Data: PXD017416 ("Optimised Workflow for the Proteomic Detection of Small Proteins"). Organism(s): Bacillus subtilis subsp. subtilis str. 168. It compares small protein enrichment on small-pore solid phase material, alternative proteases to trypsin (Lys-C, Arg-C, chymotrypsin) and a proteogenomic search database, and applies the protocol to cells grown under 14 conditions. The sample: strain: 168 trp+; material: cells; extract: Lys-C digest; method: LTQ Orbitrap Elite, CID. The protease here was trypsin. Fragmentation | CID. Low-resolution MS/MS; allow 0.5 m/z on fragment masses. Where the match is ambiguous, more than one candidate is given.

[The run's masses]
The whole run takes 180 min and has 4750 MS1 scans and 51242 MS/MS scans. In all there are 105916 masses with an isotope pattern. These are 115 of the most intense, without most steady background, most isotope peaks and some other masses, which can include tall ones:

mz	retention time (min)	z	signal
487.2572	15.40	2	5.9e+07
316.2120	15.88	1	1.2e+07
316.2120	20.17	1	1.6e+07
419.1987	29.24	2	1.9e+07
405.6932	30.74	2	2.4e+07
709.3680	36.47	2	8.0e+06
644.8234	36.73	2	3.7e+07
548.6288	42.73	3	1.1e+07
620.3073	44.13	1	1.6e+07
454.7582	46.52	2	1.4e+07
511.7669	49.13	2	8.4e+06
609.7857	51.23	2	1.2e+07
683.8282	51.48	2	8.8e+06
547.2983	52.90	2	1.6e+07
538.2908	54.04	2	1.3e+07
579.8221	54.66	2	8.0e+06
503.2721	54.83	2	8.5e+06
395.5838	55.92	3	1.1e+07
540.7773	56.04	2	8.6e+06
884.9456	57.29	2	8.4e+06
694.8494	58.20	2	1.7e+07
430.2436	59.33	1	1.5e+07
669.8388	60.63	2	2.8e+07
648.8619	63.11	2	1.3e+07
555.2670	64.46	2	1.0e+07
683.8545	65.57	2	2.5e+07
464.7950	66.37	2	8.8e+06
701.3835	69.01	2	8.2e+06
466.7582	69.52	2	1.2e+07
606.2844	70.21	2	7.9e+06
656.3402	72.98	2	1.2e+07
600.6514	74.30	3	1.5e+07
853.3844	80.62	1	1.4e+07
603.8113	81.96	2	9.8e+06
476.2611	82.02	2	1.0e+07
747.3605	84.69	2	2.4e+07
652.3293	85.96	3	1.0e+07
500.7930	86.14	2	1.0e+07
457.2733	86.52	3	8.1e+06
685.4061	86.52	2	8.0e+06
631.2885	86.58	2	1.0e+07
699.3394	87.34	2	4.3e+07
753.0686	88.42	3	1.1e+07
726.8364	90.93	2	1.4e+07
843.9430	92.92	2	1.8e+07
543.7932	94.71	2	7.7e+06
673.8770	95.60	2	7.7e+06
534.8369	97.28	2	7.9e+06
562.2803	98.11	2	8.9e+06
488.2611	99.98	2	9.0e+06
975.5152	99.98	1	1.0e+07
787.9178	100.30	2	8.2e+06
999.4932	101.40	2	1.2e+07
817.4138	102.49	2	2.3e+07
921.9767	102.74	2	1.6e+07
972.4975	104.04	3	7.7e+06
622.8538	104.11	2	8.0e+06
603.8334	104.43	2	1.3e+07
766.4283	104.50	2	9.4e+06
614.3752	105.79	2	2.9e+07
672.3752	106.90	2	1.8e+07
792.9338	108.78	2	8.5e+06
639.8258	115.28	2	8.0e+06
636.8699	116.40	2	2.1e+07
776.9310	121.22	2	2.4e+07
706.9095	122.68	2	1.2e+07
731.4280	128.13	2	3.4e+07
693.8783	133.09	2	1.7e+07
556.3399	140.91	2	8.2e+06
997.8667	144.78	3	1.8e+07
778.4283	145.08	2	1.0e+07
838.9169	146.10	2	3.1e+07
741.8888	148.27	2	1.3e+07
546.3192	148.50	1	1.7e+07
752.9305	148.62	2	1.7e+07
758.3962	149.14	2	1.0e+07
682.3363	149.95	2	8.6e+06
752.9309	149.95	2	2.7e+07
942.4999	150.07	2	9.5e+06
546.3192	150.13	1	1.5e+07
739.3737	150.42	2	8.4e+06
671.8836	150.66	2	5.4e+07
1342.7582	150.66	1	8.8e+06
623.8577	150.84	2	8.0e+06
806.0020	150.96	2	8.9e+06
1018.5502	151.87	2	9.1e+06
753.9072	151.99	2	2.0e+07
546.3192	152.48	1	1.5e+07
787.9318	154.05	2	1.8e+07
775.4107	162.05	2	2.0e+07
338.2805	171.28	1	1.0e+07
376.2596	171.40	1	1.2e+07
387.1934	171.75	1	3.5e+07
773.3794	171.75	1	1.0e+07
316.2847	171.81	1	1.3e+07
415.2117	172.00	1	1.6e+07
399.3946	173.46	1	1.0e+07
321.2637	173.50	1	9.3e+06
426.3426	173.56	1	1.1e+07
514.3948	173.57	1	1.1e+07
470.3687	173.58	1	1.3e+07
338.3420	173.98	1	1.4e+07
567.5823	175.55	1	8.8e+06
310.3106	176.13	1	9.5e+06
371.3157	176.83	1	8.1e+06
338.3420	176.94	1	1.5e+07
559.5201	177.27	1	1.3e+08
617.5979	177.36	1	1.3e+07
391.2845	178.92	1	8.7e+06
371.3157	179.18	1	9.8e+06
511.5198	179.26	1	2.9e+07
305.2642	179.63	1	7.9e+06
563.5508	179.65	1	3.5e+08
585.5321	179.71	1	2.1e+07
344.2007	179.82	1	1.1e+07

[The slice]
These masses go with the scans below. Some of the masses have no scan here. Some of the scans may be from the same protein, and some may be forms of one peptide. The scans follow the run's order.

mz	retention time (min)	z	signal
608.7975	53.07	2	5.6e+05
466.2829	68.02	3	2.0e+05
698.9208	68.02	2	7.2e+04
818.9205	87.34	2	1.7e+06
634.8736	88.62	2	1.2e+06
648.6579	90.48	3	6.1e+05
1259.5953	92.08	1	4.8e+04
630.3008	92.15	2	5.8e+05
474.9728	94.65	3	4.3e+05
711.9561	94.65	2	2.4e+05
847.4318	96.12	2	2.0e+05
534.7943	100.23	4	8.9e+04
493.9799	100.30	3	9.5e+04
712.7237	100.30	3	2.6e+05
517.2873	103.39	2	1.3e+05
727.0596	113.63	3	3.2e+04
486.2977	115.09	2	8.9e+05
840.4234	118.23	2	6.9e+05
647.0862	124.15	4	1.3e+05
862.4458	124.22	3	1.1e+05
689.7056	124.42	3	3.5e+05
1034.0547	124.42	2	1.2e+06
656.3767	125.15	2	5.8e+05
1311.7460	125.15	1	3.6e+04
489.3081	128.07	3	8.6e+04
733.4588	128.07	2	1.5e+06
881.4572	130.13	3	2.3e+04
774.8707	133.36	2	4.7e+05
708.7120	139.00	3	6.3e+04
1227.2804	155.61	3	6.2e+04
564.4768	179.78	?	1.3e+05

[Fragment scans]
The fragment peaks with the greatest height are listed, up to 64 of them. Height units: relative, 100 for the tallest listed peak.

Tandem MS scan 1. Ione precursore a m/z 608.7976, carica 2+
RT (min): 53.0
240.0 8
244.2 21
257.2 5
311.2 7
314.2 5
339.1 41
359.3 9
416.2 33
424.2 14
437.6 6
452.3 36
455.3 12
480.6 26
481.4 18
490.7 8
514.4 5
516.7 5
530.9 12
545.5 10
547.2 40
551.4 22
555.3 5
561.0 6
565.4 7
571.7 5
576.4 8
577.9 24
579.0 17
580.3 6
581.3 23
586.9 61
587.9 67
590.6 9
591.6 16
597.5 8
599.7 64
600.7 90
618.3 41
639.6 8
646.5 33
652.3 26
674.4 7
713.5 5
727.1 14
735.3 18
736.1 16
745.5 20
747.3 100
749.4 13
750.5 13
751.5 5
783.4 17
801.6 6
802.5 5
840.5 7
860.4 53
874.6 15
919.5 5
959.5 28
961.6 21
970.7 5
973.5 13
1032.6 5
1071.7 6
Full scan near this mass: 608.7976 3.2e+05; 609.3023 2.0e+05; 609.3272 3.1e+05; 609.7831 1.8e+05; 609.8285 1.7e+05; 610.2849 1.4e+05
Plausible peptides:
  EQVIEAMGDPK - 99%
Annotation: 244.2 y2+; 359.3 y3+; 416.2 y4+; 547.2 y5+; 618.3 y6+; 747.3 y7+; 860.4 y8+; 959.5 y9+; 480.6 y9++; 801.6 b7+; 973.5 b9+; 240.0 b2-H2O+; 339.1 b3-H2O+; 452.3 b4-H2O+; 581.3 b5-H2O+; 652.3 b6-H2O+; 783.4 b7-H2O+; 840.5 b8-H2O+; 599.7 precursor-H2O++; 600.7 precursor-NH3++

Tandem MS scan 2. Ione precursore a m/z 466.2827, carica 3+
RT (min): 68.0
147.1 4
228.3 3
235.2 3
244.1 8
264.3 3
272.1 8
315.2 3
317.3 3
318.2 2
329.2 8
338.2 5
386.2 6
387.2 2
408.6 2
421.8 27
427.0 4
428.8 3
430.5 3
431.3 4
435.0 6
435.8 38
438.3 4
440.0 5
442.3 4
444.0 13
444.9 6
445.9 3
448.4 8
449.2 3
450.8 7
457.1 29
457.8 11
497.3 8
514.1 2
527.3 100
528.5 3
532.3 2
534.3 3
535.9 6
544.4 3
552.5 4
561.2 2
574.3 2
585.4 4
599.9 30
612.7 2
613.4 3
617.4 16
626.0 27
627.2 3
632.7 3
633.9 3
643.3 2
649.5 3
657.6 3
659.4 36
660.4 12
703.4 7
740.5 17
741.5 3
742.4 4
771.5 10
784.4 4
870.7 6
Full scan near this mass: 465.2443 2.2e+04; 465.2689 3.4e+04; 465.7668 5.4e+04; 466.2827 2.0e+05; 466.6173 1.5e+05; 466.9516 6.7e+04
Plausible peptides:
  KVVGLC(+57.02)NVPIGIK - 99%
Annotation: 147.1 y1+; 317.3 y3+; 527.3 y5+; 740.5 y7+; 450.8 y8++; 535.9 y10++; 585.4 y11++; 228.3 b2+; 497.3 b5+; 329.2 b6++; 771.5 b7+; 386.2 b7++; 435.8 b8++; 626.0 b12++; 528.5 y5+ isotope; 741.5 y7+ isotope

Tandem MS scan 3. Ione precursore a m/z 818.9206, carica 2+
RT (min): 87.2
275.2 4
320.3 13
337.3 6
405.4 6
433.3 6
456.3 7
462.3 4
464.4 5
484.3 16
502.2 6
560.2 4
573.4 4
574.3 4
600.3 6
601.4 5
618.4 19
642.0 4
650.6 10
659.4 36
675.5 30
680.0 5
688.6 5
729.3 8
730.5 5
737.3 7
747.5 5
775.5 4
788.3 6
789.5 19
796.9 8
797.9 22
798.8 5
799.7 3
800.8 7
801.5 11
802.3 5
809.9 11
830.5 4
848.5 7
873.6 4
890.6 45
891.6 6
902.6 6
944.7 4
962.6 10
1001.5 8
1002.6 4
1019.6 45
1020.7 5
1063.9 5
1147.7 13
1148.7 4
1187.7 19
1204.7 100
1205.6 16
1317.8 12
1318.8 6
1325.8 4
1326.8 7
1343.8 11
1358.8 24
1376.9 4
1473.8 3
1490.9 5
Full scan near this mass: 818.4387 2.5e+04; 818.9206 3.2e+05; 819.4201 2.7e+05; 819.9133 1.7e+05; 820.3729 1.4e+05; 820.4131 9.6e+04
Plausible peptides:
  YGVIGQETNGPGGLFK - 99%
Annotation: 464.4 y4+; 675.5 y7+; 789.5 y8+; 890.6 y9+; 1019.6 y10+; 1147.7 y11+; 574.3 y11++; 1204.7 y12+; 1317.8 y13+; 659.4 y13++; 320.3 b3+; 433.3 b4+; 747.5 b7+; 848.5 b8+; 962.6 b9+; 1343.8 b14+; 1490.9 b15+; 873.6 y9-NH3+; 1187.7 y12-NH3+; 650.6 y13-H2O++; 600.3 b6-H2O+; 830.5 b8-H2O+; 944.7 b9-H2O+; 1325.8 b14-H2O+; 1326.8 b14-NH3+; 405.4 a4+; 462.3 a5+; 618.4 y6+ or b6+; 1001.5 b10-H2O+ or y10-H2O+; 809.9 precursor-H2O++; 891.6 y9+ isotope; 1020.7 y10+ isotope; 1148.7 y11+ isotope; 1205.6 y12+ isotope; 1318.8 y13+ isotope

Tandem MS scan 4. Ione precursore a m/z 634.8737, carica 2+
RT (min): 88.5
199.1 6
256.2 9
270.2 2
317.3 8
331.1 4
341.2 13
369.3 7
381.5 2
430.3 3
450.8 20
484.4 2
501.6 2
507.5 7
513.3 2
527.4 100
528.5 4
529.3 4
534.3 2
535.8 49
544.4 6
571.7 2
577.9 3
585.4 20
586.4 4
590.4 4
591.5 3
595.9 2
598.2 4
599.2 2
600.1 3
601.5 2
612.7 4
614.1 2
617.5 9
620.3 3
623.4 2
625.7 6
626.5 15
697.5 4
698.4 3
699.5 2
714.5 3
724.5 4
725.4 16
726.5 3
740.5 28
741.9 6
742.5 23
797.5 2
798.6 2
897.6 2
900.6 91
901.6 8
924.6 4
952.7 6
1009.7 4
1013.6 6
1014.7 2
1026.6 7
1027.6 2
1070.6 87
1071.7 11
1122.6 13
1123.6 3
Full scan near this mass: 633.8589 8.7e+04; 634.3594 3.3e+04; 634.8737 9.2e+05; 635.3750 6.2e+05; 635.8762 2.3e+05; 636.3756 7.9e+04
Against scan 2, the neutral mass is about 128.09 Da lighter. Shared peaks include that scan's y3+, y5+, y7+, y8++, y10++ and y11++. Moved by the same mass: scan 2's b5+ to 369.3 (b4+ here).
Plausible peptides:
  VVGLC(+57.02)NVPIGIK - 99%
Annotation: 317.3 y3+; 430.3 y4+; 527.4 y5+; 740.5 y7+; 900.6 y8+; 450.8 y8++; 1013.6 y9+; 507.5 y9++; 1070.6 y10+; 535.8 y10++; 585.4 y11++; 199.1 b2+; 256.2 b3+; 369.3 b4+; 529.3 b5+; 742.5 b7+; 952.7 b9+; 1009.7 b10+; 1122.6 b11+; 724.5 b7-H2O+; 725.4 b7-NH3+; 341.2 a4+; 714.5 a7+; 924.6 a9+; 528.5 y5+ isotope; 726.5 b7-NH3+ isotope; 901.6 y8+ isotope; 1014.7 y9+ isotope; 1071.7 y10+ isotope; 1123.6 b11+ isotope

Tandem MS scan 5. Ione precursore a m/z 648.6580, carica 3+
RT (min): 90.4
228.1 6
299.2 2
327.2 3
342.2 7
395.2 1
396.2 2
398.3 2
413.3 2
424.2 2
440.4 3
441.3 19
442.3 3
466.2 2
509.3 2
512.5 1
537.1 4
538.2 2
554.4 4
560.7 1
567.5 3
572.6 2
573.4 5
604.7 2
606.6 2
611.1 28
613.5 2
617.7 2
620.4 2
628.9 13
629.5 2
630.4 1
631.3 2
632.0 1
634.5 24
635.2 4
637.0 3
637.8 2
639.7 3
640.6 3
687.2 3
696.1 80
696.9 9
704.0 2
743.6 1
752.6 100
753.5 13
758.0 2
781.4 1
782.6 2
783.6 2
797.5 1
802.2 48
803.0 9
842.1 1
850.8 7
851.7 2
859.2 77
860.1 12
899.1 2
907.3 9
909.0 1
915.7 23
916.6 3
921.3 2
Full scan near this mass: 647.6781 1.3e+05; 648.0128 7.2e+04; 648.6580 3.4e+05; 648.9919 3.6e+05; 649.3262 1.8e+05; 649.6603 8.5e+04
Plausible peptides:
  (+43.01)-ALNVIPC(+57.02)GYHRYYFK - 75%
Annotation: 567.5 y8++; 696.1 y10++; 752.6 y11++; 802.2 y12++; 859.2 y13++; 915.7 y14++; 611.1 y14+++; 228.1 b2+; 342.2 b3+; 441.3 b4+; 554.4 b5+; 634.5 b6-NH3+; 442.3 b4+ isotope

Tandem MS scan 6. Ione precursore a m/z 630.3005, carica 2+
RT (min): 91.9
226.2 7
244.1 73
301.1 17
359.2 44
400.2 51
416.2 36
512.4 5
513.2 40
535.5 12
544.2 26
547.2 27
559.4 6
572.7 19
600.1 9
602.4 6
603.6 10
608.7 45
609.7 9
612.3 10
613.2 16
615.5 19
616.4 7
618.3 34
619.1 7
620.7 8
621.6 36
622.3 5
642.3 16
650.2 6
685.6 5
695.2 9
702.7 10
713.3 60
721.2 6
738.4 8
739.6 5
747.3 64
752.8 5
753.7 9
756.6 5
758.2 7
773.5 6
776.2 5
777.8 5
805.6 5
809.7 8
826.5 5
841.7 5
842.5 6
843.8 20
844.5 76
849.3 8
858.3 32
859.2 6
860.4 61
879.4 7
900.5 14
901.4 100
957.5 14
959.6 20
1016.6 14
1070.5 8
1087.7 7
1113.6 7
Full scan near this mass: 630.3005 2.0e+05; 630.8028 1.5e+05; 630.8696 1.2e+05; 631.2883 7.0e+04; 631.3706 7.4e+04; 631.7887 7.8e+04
Against scan 1, this peptide measures about 43.01 Da heavier. Recurring here: scan 1's y2+, y3+, y4+, y5+, y6+, y7+, y8+ and y9+. Moved by the same mass: scan 1's b7+ to 844.5, b9+ to 1016.6.
Plausible peptides:
  (+43.01)-EQVIEAMGDPK - 90%
Annotation: 244.1 y2+; 359.2 y3+; 416.2 y4+; 547.2 y5+; 618.3 y6+; 747.3 y7+; 860.4 y8+; 959.6 y9+; 544.2 y10++; 301.1 b2+; 400.2 b3+; 513.2 b4+; 642.3 b5+; 713.3 b6+; 844.5 b7+; 901.4 b8+; 1016.6 b9+; 1113.6 b10+; 226.2 y2-H2O+; 842.5 y8-H2O+; 1070.5 y10-NH3+; 535.5 y10-H2O++; 695.2 b6-H2O+; 826.5 b7-H2O+; 621.6 precursor-H2O++; 619.1 y6+ isotope

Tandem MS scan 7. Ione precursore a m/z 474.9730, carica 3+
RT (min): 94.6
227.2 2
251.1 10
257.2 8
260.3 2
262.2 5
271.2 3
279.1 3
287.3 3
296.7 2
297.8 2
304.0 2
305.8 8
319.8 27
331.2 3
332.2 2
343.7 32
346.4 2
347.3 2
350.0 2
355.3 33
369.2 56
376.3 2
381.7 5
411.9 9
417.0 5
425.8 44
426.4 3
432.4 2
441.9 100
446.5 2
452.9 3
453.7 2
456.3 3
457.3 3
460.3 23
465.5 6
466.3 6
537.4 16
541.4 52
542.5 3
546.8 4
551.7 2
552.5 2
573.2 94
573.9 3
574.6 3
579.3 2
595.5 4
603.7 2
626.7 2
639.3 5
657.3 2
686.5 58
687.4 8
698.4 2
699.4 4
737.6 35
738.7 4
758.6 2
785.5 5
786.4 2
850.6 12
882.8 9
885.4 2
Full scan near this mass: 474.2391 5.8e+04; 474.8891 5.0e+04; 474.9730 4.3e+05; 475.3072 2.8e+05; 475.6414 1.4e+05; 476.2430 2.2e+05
Plausible peptides:
  GLRTIPVILEIAK - 99%
Annotation: 331.2 y3+; 460.3 y4+; 287.3 y5++; 686.5 y6+; 343.7 y6++; 785.5 y7+; 882.8 y8+; 441.9 y8++; 541.4 b5+; 271.2 b5++; 319.8 b6++; 737.6 b7+; 369.2 b7++; 850.6 b8+; 425.8 b8++; 546.8 b10++; 542.5 b5+ isotope; 687.4 y6+ isotope; 738.7 b7+ isotope; 786.4 y7+ isotope

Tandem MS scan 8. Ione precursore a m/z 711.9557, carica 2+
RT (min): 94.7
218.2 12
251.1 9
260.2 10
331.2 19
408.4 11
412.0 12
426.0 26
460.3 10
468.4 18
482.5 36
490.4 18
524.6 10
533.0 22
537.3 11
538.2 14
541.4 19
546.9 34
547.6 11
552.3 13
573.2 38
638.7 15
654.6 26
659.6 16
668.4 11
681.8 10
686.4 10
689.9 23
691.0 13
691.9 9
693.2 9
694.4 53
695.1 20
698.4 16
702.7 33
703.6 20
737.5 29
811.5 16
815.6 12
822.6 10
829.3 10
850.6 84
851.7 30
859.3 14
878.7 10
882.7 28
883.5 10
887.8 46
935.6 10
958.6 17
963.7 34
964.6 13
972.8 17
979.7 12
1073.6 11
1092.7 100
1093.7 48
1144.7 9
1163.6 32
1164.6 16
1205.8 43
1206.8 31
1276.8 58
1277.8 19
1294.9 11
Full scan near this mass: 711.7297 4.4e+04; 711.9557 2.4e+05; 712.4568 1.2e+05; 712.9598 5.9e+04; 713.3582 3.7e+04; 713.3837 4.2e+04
The same neutral mass as scan 7, at another charge and at about the same time. The peaks in common include that scan's b7+, b8+, b8++, b10++, y3+, y4+, y6+ and y8+.
Plausible peptides:
  GLRTIPVILEIAK - 99%
Annotation: 218.2 y2+; 331.2 y3+; 460.3 y4+; 573.2 y5+; 686.4 y6+; 882.7 y8+; 541.4 b5+; 737.5 b7+; 850.6 b8+; 426.0 b8++; 963.7 b9+; 482.5 b9++; 1092.7 b10+; 546.9 b10++; 1205.8 b11+; 1276.8 b12+; 822.6 a8+; 702.7 precursor-H2O++; 851.7 b8+ isotope; 883.5 y8+ isotope; 964.6 b9+ isotope; 1093.7 b10+ isotope; 1206.8 b11+ isotope; 1277.8 b12+ isotope

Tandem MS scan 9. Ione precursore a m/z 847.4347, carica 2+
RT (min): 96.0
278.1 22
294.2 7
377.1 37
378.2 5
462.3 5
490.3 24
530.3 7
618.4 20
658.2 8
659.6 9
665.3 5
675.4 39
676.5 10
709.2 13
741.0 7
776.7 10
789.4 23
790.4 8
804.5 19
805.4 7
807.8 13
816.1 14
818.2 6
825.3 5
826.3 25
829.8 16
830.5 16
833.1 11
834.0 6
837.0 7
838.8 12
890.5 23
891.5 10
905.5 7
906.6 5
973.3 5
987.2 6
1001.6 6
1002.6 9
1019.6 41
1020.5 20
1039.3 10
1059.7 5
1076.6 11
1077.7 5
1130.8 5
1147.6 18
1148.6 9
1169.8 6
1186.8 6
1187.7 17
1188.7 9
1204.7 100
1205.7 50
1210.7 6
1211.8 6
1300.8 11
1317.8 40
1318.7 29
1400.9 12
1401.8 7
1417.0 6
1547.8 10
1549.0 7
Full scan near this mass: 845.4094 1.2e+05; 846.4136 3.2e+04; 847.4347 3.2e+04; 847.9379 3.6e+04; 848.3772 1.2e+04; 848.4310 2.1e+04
Relative to scan 3, the neutral mass is about 57.03 Da heavier. Shared peaks include that scan's y8+, y9+, y10+, y11+, y12+, y13+ and y13++. Moved by the same mass: that scan's b3+ to 377.1, b4+ to 490.3, b7+ to 804.5, b8+ to 905.5, b14+ to 1400.9.
Plausible peptides:
  (+57.02)-YGVIGQETNGPGGLFK - 70%
Annotation: 294.2 y2+; 618.4 y6+; 789.4 y8+; 890.5 y9+; 1019.6 y10+; 1147.6 y11+; 1204.7 y12+; 1317.8 y13+; 659.6 y13++; 709.2 y14++; 278.1 b2+; 377.1 b3+; 490.3 b4+; 804.5 b7+; 905.5 b8+; 1076.6 b10+; 1400.9 b14+; 1547.8 b15+; 1186.8 y12-H2O+; 1187.7 y12-NH3+; 530.3 b5-NH3+; 1059.7 b10-NH3+; 462.3 a4+; 675.4 y7+ or b6+; 1002.6 b9-NH3+ or y10-NH3+; 838.8 precursor-H2O++; 378.2 b3+ isotope; 790.4 y8+ isotope; 805.4 b7+ isotope; 891.5 y9+ isotope; 906.6 b8+ isotope; 1020.5 y10+ isotope; 1077.7 b10+ isotope; 1148.6 y11+ isotope; 1188.7 y12-NH3+ isotope; 1205.7 y12+ isotope; 1318.7 y13+ isotope; 1401.8 b14+ isotope

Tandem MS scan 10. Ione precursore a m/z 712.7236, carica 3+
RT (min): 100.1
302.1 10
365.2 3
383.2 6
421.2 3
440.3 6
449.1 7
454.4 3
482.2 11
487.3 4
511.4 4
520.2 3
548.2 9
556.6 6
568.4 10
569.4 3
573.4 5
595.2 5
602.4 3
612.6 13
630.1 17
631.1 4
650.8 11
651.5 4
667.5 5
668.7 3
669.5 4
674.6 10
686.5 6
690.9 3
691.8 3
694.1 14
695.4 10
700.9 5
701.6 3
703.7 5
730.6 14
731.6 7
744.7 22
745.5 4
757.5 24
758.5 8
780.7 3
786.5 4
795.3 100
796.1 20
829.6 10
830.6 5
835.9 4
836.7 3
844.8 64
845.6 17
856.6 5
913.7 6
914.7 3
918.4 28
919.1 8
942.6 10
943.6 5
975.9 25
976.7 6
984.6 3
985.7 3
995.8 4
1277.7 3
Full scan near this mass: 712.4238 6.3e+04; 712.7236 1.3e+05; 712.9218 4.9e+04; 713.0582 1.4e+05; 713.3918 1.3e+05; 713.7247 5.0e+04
Plausible peptides:
  DADFVTTQFRVGLLQARAK - 99%
Annotation: 573.4 y5+; 686.5 y6+; 856.6 y8+; 556.6 y10++; 630.1 y11++; 694.1 y12++; 744.7 y13++; 795.3 y14++; 844.8 y15++; 918.4 y16++; 612.6 y16+++; 975.9 y17++; 650.8 y17+++; 674.6 y18+++; 302.1 b3+; 449.1 b4+; 548.2 b5+; 995.8 b18++

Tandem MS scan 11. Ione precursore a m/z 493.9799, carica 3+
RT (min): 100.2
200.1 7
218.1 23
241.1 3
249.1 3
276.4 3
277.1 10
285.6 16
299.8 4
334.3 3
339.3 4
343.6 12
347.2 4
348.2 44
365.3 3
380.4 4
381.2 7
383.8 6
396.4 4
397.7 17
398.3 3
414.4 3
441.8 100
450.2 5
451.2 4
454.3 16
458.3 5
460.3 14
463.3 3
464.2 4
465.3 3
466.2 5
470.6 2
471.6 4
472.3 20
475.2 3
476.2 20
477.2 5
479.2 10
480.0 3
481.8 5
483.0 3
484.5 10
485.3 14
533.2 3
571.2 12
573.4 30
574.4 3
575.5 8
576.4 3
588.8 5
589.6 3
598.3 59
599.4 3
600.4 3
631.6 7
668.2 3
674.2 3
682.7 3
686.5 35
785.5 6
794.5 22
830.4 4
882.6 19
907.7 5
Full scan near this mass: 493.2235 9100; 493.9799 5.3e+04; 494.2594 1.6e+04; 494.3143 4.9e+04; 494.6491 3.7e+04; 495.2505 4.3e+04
Compared with scan 7, this peptide measures about 57.02 Da heavier. Shared peaks include that scan's y4+, y6+, y6++, y7+, y8+ and y8++. Shifted by that mass, divided by the ion's charge: scan 7's b5+ to 598.3, b6++ to 348.2, b7+ to 794.5, b7++ to 397.7, b8+ to 907.7.
Plausible peptides:
  (+57.02)-GLRTIPVILEIAK - 70%
Annotation: 218.1 y2+; 460.3 y4+; 573.4 y5+; 686.5 y6+; 343.6 y6++; 785.5 y7+; 882.6 y8+; 441.8 y8++; 485.3 b4+; 598.3 b5+; 348.2 b6++; 794.5 b7+; 397.7 b7++; 907.7 b8+; 454.3 b8++; 575.5 b10++; 574.4 y5+ isotope; 599.4 b5+ isotope

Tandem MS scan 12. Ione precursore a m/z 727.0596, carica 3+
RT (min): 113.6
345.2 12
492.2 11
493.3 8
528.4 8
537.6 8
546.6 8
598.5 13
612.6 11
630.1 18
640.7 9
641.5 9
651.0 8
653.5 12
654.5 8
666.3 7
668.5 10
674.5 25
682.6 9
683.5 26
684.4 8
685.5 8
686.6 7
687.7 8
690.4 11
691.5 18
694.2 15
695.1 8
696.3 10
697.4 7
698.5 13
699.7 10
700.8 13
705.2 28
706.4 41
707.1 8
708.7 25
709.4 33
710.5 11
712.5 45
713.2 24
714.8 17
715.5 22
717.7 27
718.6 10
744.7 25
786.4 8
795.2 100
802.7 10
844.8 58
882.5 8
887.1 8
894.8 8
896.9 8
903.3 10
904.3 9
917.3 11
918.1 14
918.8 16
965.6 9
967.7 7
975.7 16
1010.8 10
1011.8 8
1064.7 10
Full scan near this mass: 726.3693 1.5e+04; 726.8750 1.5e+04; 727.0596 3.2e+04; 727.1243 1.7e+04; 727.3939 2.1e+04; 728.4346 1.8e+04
Against scan 10, the neutral mass is about 43.01 Da heavier. Recurring here: scan 10's y11++, y12++, y13++, y14++, y15++, y16++, y17++ and y17+++. Moved by the same mass: that scan's b3+ to 345.2, b4+ to 492.2.
Plausible peptides:
  (+43.01)-DADFVTTQFRVGLLQARAK - 80%
Annotation: 630.1 y11++; 694.2 y12++; 744.7 y13++; 795.2 y14++; 844.8 y15++; 918.1 y16++; 975.7 y17++; 651.0 y17+++; 345.2 b3+; 492.2 b4+; 612.6 y16+++ or b10++

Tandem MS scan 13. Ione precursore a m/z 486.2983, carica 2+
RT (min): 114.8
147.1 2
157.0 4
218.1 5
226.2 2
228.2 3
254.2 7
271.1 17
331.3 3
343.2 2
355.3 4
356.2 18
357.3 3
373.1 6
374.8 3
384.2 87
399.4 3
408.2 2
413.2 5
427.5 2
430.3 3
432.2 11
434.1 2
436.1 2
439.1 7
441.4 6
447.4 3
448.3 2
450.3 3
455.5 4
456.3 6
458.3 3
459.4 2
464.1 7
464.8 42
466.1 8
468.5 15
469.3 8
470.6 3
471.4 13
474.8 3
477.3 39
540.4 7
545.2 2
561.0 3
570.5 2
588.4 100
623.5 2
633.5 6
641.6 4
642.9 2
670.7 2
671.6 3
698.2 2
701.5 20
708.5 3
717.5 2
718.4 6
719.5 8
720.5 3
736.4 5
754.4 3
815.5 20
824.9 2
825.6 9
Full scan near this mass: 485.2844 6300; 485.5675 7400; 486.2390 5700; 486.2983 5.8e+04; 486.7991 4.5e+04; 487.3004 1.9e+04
Plausible peptides:
  (+43.01)-LNIVGTLAK - 85%
Annotation: 147.1 y1+; 218.1 y2+; 331.3 y3+; 432.2 y4+; 588.4 y6+; 701.5 y7+; 815.5 y8+; 157.0 b1+; 271.1 b2+; 384.2 b3+; 540.4 b5+; 754.4 b7+; 825.6 b8+; 471.4 y5-H2O+; 254.2 b2-NH3+; 736.4 b7-H2O+; 356.2 a3+; 477.3 precursor-H2O++

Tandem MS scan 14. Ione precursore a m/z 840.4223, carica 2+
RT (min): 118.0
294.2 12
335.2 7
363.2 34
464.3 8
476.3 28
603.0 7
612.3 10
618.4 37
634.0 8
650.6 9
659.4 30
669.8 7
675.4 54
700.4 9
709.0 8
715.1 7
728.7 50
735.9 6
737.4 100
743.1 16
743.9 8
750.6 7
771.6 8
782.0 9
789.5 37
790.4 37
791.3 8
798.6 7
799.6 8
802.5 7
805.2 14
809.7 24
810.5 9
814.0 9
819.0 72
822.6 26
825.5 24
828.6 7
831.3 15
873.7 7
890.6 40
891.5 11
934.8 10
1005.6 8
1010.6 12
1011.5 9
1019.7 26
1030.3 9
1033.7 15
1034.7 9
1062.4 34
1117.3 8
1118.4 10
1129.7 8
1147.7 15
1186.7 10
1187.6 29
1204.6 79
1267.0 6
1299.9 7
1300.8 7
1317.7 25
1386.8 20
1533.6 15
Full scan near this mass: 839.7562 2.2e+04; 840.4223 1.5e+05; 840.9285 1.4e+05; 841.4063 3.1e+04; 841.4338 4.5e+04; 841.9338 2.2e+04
Compared with scan 3, this peptide measures about 43.00 Da heavier. Recurring here: that scan's y7+, y8+, y9+, y10+, y11+, y12+, y13+ and y13++. Shifted by that mass: that scan's b3+ to 363.2, b4+ to 476.3, b9+ to 1005.6, b14+ to 1386.8.
Plausible peptides:
  (+43.01)-YGVIGQETNGPGGLFK - 85%
Annotation: 294.2 y2+; 464.3 y4+; 618.4 y6+; 675.4 y7+; 789.5 y8+; 890.6 y9+; 1019.7 y10+; 1147.7 y11+; 1204.6 y12+; 603.0 y12++; 1317.7 y13+; 659.4 y13++; 709.0 y14++; 737.4 y15++; 363.2 b3+; 476.3 b4+; 1005.6 b9+; 1062.4 b10+; 1386.8 b14+; 1129.7 y11-H2O+; 1186.7 y12-H2O+; 1187.6 y12-NH3+; 1299.9 y13-H2O+; 1300.8 y13-NH3+; 650.6 y13-H2O++; 335.2 a3+

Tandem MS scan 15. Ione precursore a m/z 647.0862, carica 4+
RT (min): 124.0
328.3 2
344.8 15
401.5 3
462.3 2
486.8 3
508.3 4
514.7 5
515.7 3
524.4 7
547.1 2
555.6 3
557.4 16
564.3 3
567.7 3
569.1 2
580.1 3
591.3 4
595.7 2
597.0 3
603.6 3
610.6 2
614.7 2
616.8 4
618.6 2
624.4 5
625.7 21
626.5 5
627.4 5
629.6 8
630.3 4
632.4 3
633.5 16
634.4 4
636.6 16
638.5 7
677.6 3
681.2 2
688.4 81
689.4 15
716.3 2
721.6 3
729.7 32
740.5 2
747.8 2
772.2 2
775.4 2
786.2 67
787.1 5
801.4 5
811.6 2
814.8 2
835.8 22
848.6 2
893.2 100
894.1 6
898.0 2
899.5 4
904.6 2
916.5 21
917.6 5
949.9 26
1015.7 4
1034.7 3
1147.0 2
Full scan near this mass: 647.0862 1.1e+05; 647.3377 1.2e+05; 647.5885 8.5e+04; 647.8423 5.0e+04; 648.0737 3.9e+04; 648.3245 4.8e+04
Plausible peptides:
  RYDELPVRELWLVDIPEGEEK - 99%
Annotation: 591.3 y5+; 688.4 y6+; 344.8 y6++; 801.4 y7+; 916.5 y8+; 1015.7 y9+; 564.3 b4+; 677.6 b5+; 580.1 b9++; 636.6 b10++; 729.7 b11++; 786.2 b12++; 835.8 b13++; 557.4 b13+++; 893.2 b14++; 949.9 b15++; 633.5 b15+++; 899.5 y8-NH3+; 689.4 y6+ isotope; 917.6 y8+ isotope

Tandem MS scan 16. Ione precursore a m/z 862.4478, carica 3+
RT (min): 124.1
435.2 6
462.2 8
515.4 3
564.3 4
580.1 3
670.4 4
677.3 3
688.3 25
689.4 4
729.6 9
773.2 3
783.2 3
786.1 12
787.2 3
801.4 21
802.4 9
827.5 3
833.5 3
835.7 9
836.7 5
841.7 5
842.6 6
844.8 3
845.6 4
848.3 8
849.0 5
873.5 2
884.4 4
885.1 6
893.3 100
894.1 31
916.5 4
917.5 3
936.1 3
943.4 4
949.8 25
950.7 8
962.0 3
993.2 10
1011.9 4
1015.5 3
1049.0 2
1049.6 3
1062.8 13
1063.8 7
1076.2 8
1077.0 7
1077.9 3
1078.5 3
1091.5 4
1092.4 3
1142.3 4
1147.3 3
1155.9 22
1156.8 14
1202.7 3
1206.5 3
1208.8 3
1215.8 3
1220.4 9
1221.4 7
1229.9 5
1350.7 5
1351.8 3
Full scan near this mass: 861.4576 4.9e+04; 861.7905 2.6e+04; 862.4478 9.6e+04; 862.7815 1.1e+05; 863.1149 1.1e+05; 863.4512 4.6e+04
Same neutral mass as scan 15, in a different charge state and at about the same time. Shared peaks include scan 15's b12++, b13++, b14++, b15++, y6+, y7+, y8+ and y9+.
Plausible peptides:
  RYDELPVRELWLVDIPEGEEK - 99%
Annotation: 462.2 y4+; 688.3 y6+; 801.4 y7+; 916.5 y8+; 1015.5 y9+; 1076.2 y18++; 435.2 b3+; 564.3 b4+; 677.3 b5+; 873.5 b7+; 729.6 b11++; 786.1 b12++; 835.7 b13++; 893.3 b14++; 949.8 b15++; 1062.8 b17++; 1155.9 b19++; 1220.4 b20++; 670.4 y6-H2O+; 689.4 y6+ isotope; 802.4 y7+ isotope; 917.5 y8+ isotope

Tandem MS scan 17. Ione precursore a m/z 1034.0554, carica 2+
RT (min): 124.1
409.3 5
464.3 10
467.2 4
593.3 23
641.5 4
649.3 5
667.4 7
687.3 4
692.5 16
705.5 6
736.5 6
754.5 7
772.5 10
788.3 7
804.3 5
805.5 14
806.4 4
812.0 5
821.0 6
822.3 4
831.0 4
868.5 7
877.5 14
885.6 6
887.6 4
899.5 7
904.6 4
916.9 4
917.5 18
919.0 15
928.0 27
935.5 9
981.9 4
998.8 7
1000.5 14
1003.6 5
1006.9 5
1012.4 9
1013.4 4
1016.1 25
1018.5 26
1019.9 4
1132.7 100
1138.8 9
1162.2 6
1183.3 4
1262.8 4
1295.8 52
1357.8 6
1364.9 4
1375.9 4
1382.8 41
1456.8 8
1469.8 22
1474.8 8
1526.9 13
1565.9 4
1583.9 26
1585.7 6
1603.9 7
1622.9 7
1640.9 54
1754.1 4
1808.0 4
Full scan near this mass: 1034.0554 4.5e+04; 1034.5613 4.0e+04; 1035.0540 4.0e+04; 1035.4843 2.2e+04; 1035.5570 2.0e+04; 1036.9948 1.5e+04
Plausible peptides:
  IVTIGGGSSYTPELVEGFIK - 99%
Annotation: 464.3 y4+; 593.3 y5+; 692.5 y6+; 805.5 y7+; 1132.7 y10+; 1295.8 y11+; 1382.8 y12+; 1469.8 y13+; 1526.9 y14+; 1583.9 y15+; 1640.9 y16+; 821.0 y16++; 1754.1 y17+; 877.5 y17++; 928.0 y18++; 772.5 b9+; 935.5 b10+; 1262.8 b13+; 1375.9 b14+; 1474.8 b15+; 1603.9 b16+; 1808.0 b18+; 1364.9 y12-H2O+; 1565.9 y15-H2O+; 1622.9 y16-H2O+; 812.0 y16-H2O++; 868.5 y17-H2O++; 919.0 y18-H2O++; 409.3 b4-H2O+; 667.4 b8-H2O+; 754.5 b9-H2O+; 1018.5 b11-H2O+; 1357.8 b14-H2O+; 1456.8 b15-H2O+; 917.5 b10-H2O+ or y8-NH3+; 806.4 y7+ isotope

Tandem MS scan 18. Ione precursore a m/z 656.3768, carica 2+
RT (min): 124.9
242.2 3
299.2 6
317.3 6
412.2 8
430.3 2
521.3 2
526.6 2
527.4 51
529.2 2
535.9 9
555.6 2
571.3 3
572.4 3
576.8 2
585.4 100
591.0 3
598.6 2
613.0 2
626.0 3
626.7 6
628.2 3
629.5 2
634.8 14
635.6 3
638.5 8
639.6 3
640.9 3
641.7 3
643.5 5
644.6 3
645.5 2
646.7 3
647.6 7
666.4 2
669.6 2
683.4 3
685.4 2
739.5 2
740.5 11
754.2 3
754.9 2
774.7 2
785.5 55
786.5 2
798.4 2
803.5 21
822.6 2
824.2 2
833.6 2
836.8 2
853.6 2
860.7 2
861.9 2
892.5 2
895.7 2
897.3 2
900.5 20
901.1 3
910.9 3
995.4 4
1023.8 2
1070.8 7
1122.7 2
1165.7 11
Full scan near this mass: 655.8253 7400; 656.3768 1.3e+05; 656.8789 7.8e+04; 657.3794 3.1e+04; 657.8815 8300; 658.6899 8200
Compared with scan 4, this peptide measures about 43.01 Da heavier. Shared peaks include scan 4's y3+, y4+, y5+, y7+, y8+, y10+, y10++ and y11++. Shifted by that mass: that scan's b5+ to 572.4, b7+ to 785.5, b11+ to 1165.7.
Plausible peptides:
  (+43.01)-VVGLC(+57.02)NVPIGIK - 90%
Annotation: 317.3 y3+; 430.3 y4+; 527.4 y5+; 740.5 y7+; 900.5 y8+; 1070.8 y10+; 535.9 y10++; 585.4 y11++; 572.4 b5+; 785.5 b7+; 1165.7 b11+; 786.5 b7+ isotope

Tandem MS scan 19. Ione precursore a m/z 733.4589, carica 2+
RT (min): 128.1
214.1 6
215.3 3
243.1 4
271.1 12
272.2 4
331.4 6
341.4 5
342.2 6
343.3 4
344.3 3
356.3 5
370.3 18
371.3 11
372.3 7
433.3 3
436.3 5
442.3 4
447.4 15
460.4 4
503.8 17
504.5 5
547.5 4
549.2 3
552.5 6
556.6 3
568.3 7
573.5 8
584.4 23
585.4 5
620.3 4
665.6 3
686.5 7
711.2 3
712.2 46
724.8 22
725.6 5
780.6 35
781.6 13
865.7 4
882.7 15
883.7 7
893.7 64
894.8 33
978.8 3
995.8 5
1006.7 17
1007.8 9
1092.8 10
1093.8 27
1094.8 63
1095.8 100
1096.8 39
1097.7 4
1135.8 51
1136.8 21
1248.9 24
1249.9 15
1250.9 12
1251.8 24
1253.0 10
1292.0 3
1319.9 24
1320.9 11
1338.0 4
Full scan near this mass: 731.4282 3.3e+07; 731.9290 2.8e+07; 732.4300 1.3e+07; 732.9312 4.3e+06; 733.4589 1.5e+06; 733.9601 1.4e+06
Compared with scan 7, the neutral mass is about 43.01 Da heavier. The peaks in common include scan 7's y3+, y4+, y6+ and y8+. Shifted by that mass, divided by the ion's charge: scan 7's b5+ to 584.4, b7+ to 780.6, b8+ to 893.7, b8++ to 447.4.
Plausible peptides:
  (+43.01)-GLRTIPVILEIAK - 85%
Annotation: 331.4 y3+; 460.4 y4+; 573.5 y5+; 686.5 y6+; 882.7 y8+; 995.8 y9+; 1096.8 y10+; 549.2 y10++; 214.1 b2+; 370.3 b3+; 584.4 b5+; 780.6 b7+; 893.7 b8+; 447.4 b8++; 1006.7 b9+; 1135.8 b10+; 1248.9 b11+; 1319.9 b12+; 442.3 y4-H2O+; 342.2 a3+; 1292.0 a12+; 724.8 precursor-H2O++; 585.4 b5+ isotope; 781.6 b7+ isotope; 883.7 y8+ isotope; 894.8 b8+ isotope; 1007.8 b9+ isotope; 1097.7 y10+ isotope; 1136.8 b10+ isotope; 1249.9 b11+ isotope; 1320.9 b12+ isotope

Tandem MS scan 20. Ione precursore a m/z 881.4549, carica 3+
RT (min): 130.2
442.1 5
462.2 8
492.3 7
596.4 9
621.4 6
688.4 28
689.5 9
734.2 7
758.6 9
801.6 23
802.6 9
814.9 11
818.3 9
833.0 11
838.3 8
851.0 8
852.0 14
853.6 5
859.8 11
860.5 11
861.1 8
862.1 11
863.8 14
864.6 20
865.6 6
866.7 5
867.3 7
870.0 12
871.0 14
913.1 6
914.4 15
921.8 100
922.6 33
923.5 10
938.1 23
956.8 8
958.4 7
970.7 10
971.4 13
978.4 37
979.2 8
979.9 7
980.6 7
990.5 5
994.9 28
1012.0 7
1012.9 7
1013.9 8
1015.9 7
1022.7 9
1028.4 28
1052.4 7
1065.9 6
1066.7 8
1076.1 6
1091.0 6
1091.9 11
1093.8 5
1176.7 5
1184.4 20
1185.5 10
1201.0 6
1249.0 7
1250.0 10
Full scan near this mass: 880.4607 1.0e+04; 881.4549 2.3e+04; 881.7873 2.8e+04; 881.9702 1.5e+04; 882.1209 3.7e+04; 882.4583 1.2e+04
Compared with scan 16, this peptide measures about 57.02 Da heavier. Shared peaks include scan 16's y4+, y6+, y7+ and y18++. Moved by the same mass, divided by the ion's charge: scan 16's b3+ to 492.3, b4+ to 621.4, b5+ to 734.2, b12++ to 814.9, b14++ to 921.8.
Plausible peptides:
  (+57.02)-RYDELPVRELWLVDIPEGEEK - 65%
Annotation: 462.2 y4+; 688.4 y6+; 801.6 y7+; 1076.1 y18++; 492.3 b3+; 621.4 b4+; 734.2 b5+; 814.9 b12++; 921.8 b14++; 978.4 b15++; 1091.0 b17++; 1184.4 b19++; 833.0 b20+++; 689.5 y6+ isotope; 802.6 y7+ isotope

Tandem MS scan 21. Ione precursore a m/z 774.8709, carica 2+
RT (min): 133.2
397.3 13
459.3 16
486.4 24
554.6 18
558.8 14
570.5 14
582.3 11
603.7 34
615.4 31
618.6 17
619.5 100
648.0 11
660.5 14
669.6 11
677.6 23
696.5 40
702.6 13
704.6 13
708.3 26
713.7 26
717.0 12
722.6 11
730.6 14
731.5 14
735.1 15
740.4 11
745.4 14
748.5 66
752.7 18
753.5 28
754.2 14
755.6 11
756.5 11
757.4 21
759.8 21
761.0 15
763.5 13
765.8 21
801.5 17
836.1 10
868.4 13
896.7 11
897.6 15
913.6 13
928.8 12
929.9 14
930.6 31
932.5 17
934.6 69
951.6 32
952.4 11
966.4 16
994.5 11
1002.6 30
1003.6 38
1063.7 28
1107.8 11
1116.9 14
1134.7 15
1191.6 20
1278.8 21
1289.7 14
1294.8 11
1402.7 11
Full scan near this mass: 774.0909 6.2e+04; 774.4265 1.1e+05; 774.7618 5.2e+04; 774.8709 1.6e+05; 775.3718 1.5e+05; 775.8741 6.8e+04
Plausible peptides:
  (+43.01)-NISGAEWEPDFLK - 90%
Annotation: 619.5 y5+; 748.5 y6+; 934.6 y7+; 1063.7 y8+; 1134.7 y9+; 1191.6 y10+; 1278.8 y11+; 696.5 y12++; 486.4 b5+; 615.4 b6+; 801.5 b7+; 930.6 b8+; 1289.7 b11+; 1402.7 b12+; 397.3 b4-H2O+; 913.6 b8-NH3+

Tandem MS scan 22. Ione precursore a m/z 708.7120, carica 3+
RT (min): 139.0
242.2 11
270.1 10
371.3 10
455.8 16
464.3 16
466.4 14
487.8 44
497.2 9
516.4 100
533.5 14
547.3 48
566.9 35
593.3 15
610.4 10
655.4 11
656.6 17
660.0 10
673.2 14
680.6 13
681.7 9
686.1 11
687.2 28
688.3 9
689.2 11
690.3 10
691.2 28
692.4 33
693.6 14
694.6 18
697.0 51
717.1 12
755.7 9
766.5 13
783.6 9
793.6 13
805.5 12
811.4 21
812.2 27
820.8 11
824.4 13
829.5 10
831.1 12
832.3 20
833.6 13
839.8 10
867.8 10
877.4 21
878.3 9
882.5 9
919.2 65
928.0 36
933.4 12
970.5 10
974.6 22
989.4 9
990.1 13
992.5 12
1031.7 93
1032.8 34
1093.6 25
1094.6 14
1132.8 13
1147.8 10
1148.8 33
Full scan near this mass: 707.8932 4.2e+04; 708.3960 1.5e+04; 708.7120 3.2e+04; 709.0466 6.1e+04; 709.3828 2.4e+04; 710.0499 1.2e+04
Against scan 17, this peptide measures about 57.02 Da heavier. The peaks in common include scan 17's y4+, y5+, y6+, y7+, y10+, y17++ and y18++. Moved by the same mass: that scan's b9+ to 829.5, b10+ to 992.5.
Plausible peptides:
  (+57.02)-IVTIGGGSSYTPELVEGFIK - 60%
Annotation: 464.3 y4+; 593.3 y5+; 692.4 y6+; 805.5 y7+; 1031.7 y9+; 516.4 y9++; 1132.8 y10+; 566.9 y10++; 877.4 y17++; 928.0 y18++; 371.3 b3+; 655.4 b7+; 829.5 b9+; 992.5 b10+; 1093.6 b11+; 547.3 b11++; 717.1 b14++; 766.5 b15++; 831.1 b16++; 989.4 b19++; 811.4 b9-H2O+; 487.8 b10-H2O++; 242.2 a2+ or y2-H2O+; 1032.8 y9+ isotope; 1094.6 b11+ isotope

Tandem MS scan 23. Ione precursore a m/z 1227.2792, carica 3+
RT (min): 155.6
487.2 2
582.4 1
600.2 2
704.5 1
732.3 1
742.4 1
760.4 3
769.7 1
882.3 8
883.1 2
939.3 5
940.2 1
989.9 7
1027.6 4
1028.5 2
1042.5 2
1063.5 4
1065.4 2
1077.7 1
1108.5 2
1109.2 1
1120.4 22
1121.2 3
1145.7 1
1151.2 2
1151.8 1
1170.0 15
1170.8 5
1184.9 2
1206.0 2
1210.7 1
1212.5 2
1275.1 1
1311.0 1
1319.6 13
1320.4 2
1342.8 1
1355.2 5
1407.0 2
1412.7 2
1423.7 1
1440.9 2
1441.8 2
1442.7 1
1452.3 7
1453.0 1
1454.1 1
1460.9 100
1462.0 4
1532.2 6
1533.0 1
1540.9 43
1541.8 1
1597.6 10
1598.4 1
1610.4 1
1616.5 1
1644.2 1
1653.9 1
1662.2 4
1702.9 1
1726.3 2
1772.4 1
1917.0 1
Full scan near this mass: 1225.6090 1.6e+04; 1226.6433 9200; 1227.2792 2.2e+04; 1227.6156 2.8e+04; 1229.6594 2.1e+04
Plausible peptides:
  DIEELC(+57.02)PNAWLVNFTN(+0.98)PAGMVTEALLRYSNLK - 30%
  DIEELC(+57.02)PNAWLVNFTNPAGMVTEALLRYSN(+0.98)LK - 15%
  DIEELC(+57.02)PNAWLVN(+0.98)FTNPAGMVTEALLRYSNLK - 10%
Same sequence; the site is what is uncertain.
Annotation (best match): 882.3 y16++; 1120.4 y20++; 1170.0 y21++; 1319.6 y23++; 1355.2 y24++; 1460.9 y26++; 1540.9 y27++; 1027.6 y27+++; 1597.6 y28++; 1662.2 y29++; 600.2 b5+; 760.4 b6+

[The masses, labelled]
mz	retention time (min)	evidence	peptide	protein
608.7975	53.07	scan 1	EQVIEAMGDPK	licH
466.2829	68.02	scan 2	KVVGLC(+57.02)NVPIGIK	licH
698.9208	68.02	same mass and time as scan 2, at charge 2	KVVGLC(+57.02)NVPIGIK	licH
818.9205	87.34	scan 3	YGVIGQETNGPGGLFK	licH
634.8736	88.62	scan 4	VVGLC(+57.02)NVPIGIK	licH
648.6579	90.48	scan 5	(+43.01)-ALNVIPC(+57.02)GYHRYYFK (uncertain)	licH, if the peptide is right
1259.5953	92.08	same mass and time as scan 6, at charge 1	(+43.01)-EQVIEAMGDPK	licH
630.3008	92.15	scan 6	(+43.01)-EQVIEAMGDPK	licH
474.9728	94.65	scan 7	GLRTIPVILEIAK	licH
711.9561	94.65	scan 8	GLRTIPVILEIAK	licH
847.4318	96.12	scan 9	(+57.02)-YGVIGQETNGPGGLFK (uncertain)	licH, if the peptide is right
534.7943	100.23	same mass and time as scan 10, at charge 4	DADFVTTQFRVGLLQARAK	licH
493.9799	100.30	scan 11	(+57.02)-GLRTIPVILEIAK (uncertain)	licH, if the peptide is right
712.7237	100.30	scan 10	DADFVTTQFRVGLLQARAK	licH
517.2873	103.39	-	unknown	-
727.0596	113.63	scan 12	(+43.01)-DADFVTTQFRVGLLQARAK (uncertain)	licH, if the peptide is right
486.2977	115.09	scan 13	(+43.01)-LNIVGTLAK	licH
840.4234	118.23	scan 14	(+43.01)-YGVIGQETNGPGGLFK	licH
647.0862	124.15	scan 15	RYDELPVRELWLVDIPEGEEK	licH
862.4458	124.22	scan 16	RYDELPVRELWLVDIPEGEEK	licH
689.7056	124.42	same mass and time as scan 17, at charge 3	IVTIGGGSSYTPELVEGFIK	licH
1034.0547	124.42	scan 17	IVTIGGGSSYTPELVEGFIK	licH
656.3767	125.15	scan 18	(+43.01)-VVGLC(+57.02)NVPIGIK	licH
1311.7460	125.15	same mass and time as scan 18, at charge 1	(+43.01)-VVGLC(+57.02)NVPIGIK	licH
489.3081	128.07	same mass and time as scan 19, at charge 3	(+43.01)-GLRTIPVILEIAK	licH
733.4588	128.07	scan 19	(+43.01)-GLRTIPVILEIAK	licH
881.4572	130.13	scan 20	(+57.02)-RYDELPVRELWLVDIPEGEEK (uncertain)	licH, if the peptide is right
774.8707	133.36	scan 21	(+43.01)-NISGAEWEPDFLK	licH
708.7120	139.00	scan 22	(+57.02)-IVTIGGGSSYTPELVEGFIK (uncertain)	licH, if the peptide is right
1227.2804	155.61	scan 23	DIEELC(+57.02)PNAWLVNFTN(+0.98)PAGMVTEALLRYSNLK (only a guess)	licH, if the peptide is right
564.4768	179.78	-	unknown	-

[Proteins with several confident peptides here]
- Scans 1, 2, 3, 4, 6, 7, 8, 10, 13, 14, 15, 16, 17, 18, 19 and 21: 10 peptides of Probable 6-phospho-beta-glucosidase (licH, P46320). These scans cover residues 7-56, 80-98, 106-134, 167-179, 218-228 and 235-247 of its 442 residues. Scans 5, 9, 11, 12, 20, 22 and 23 may belong here too.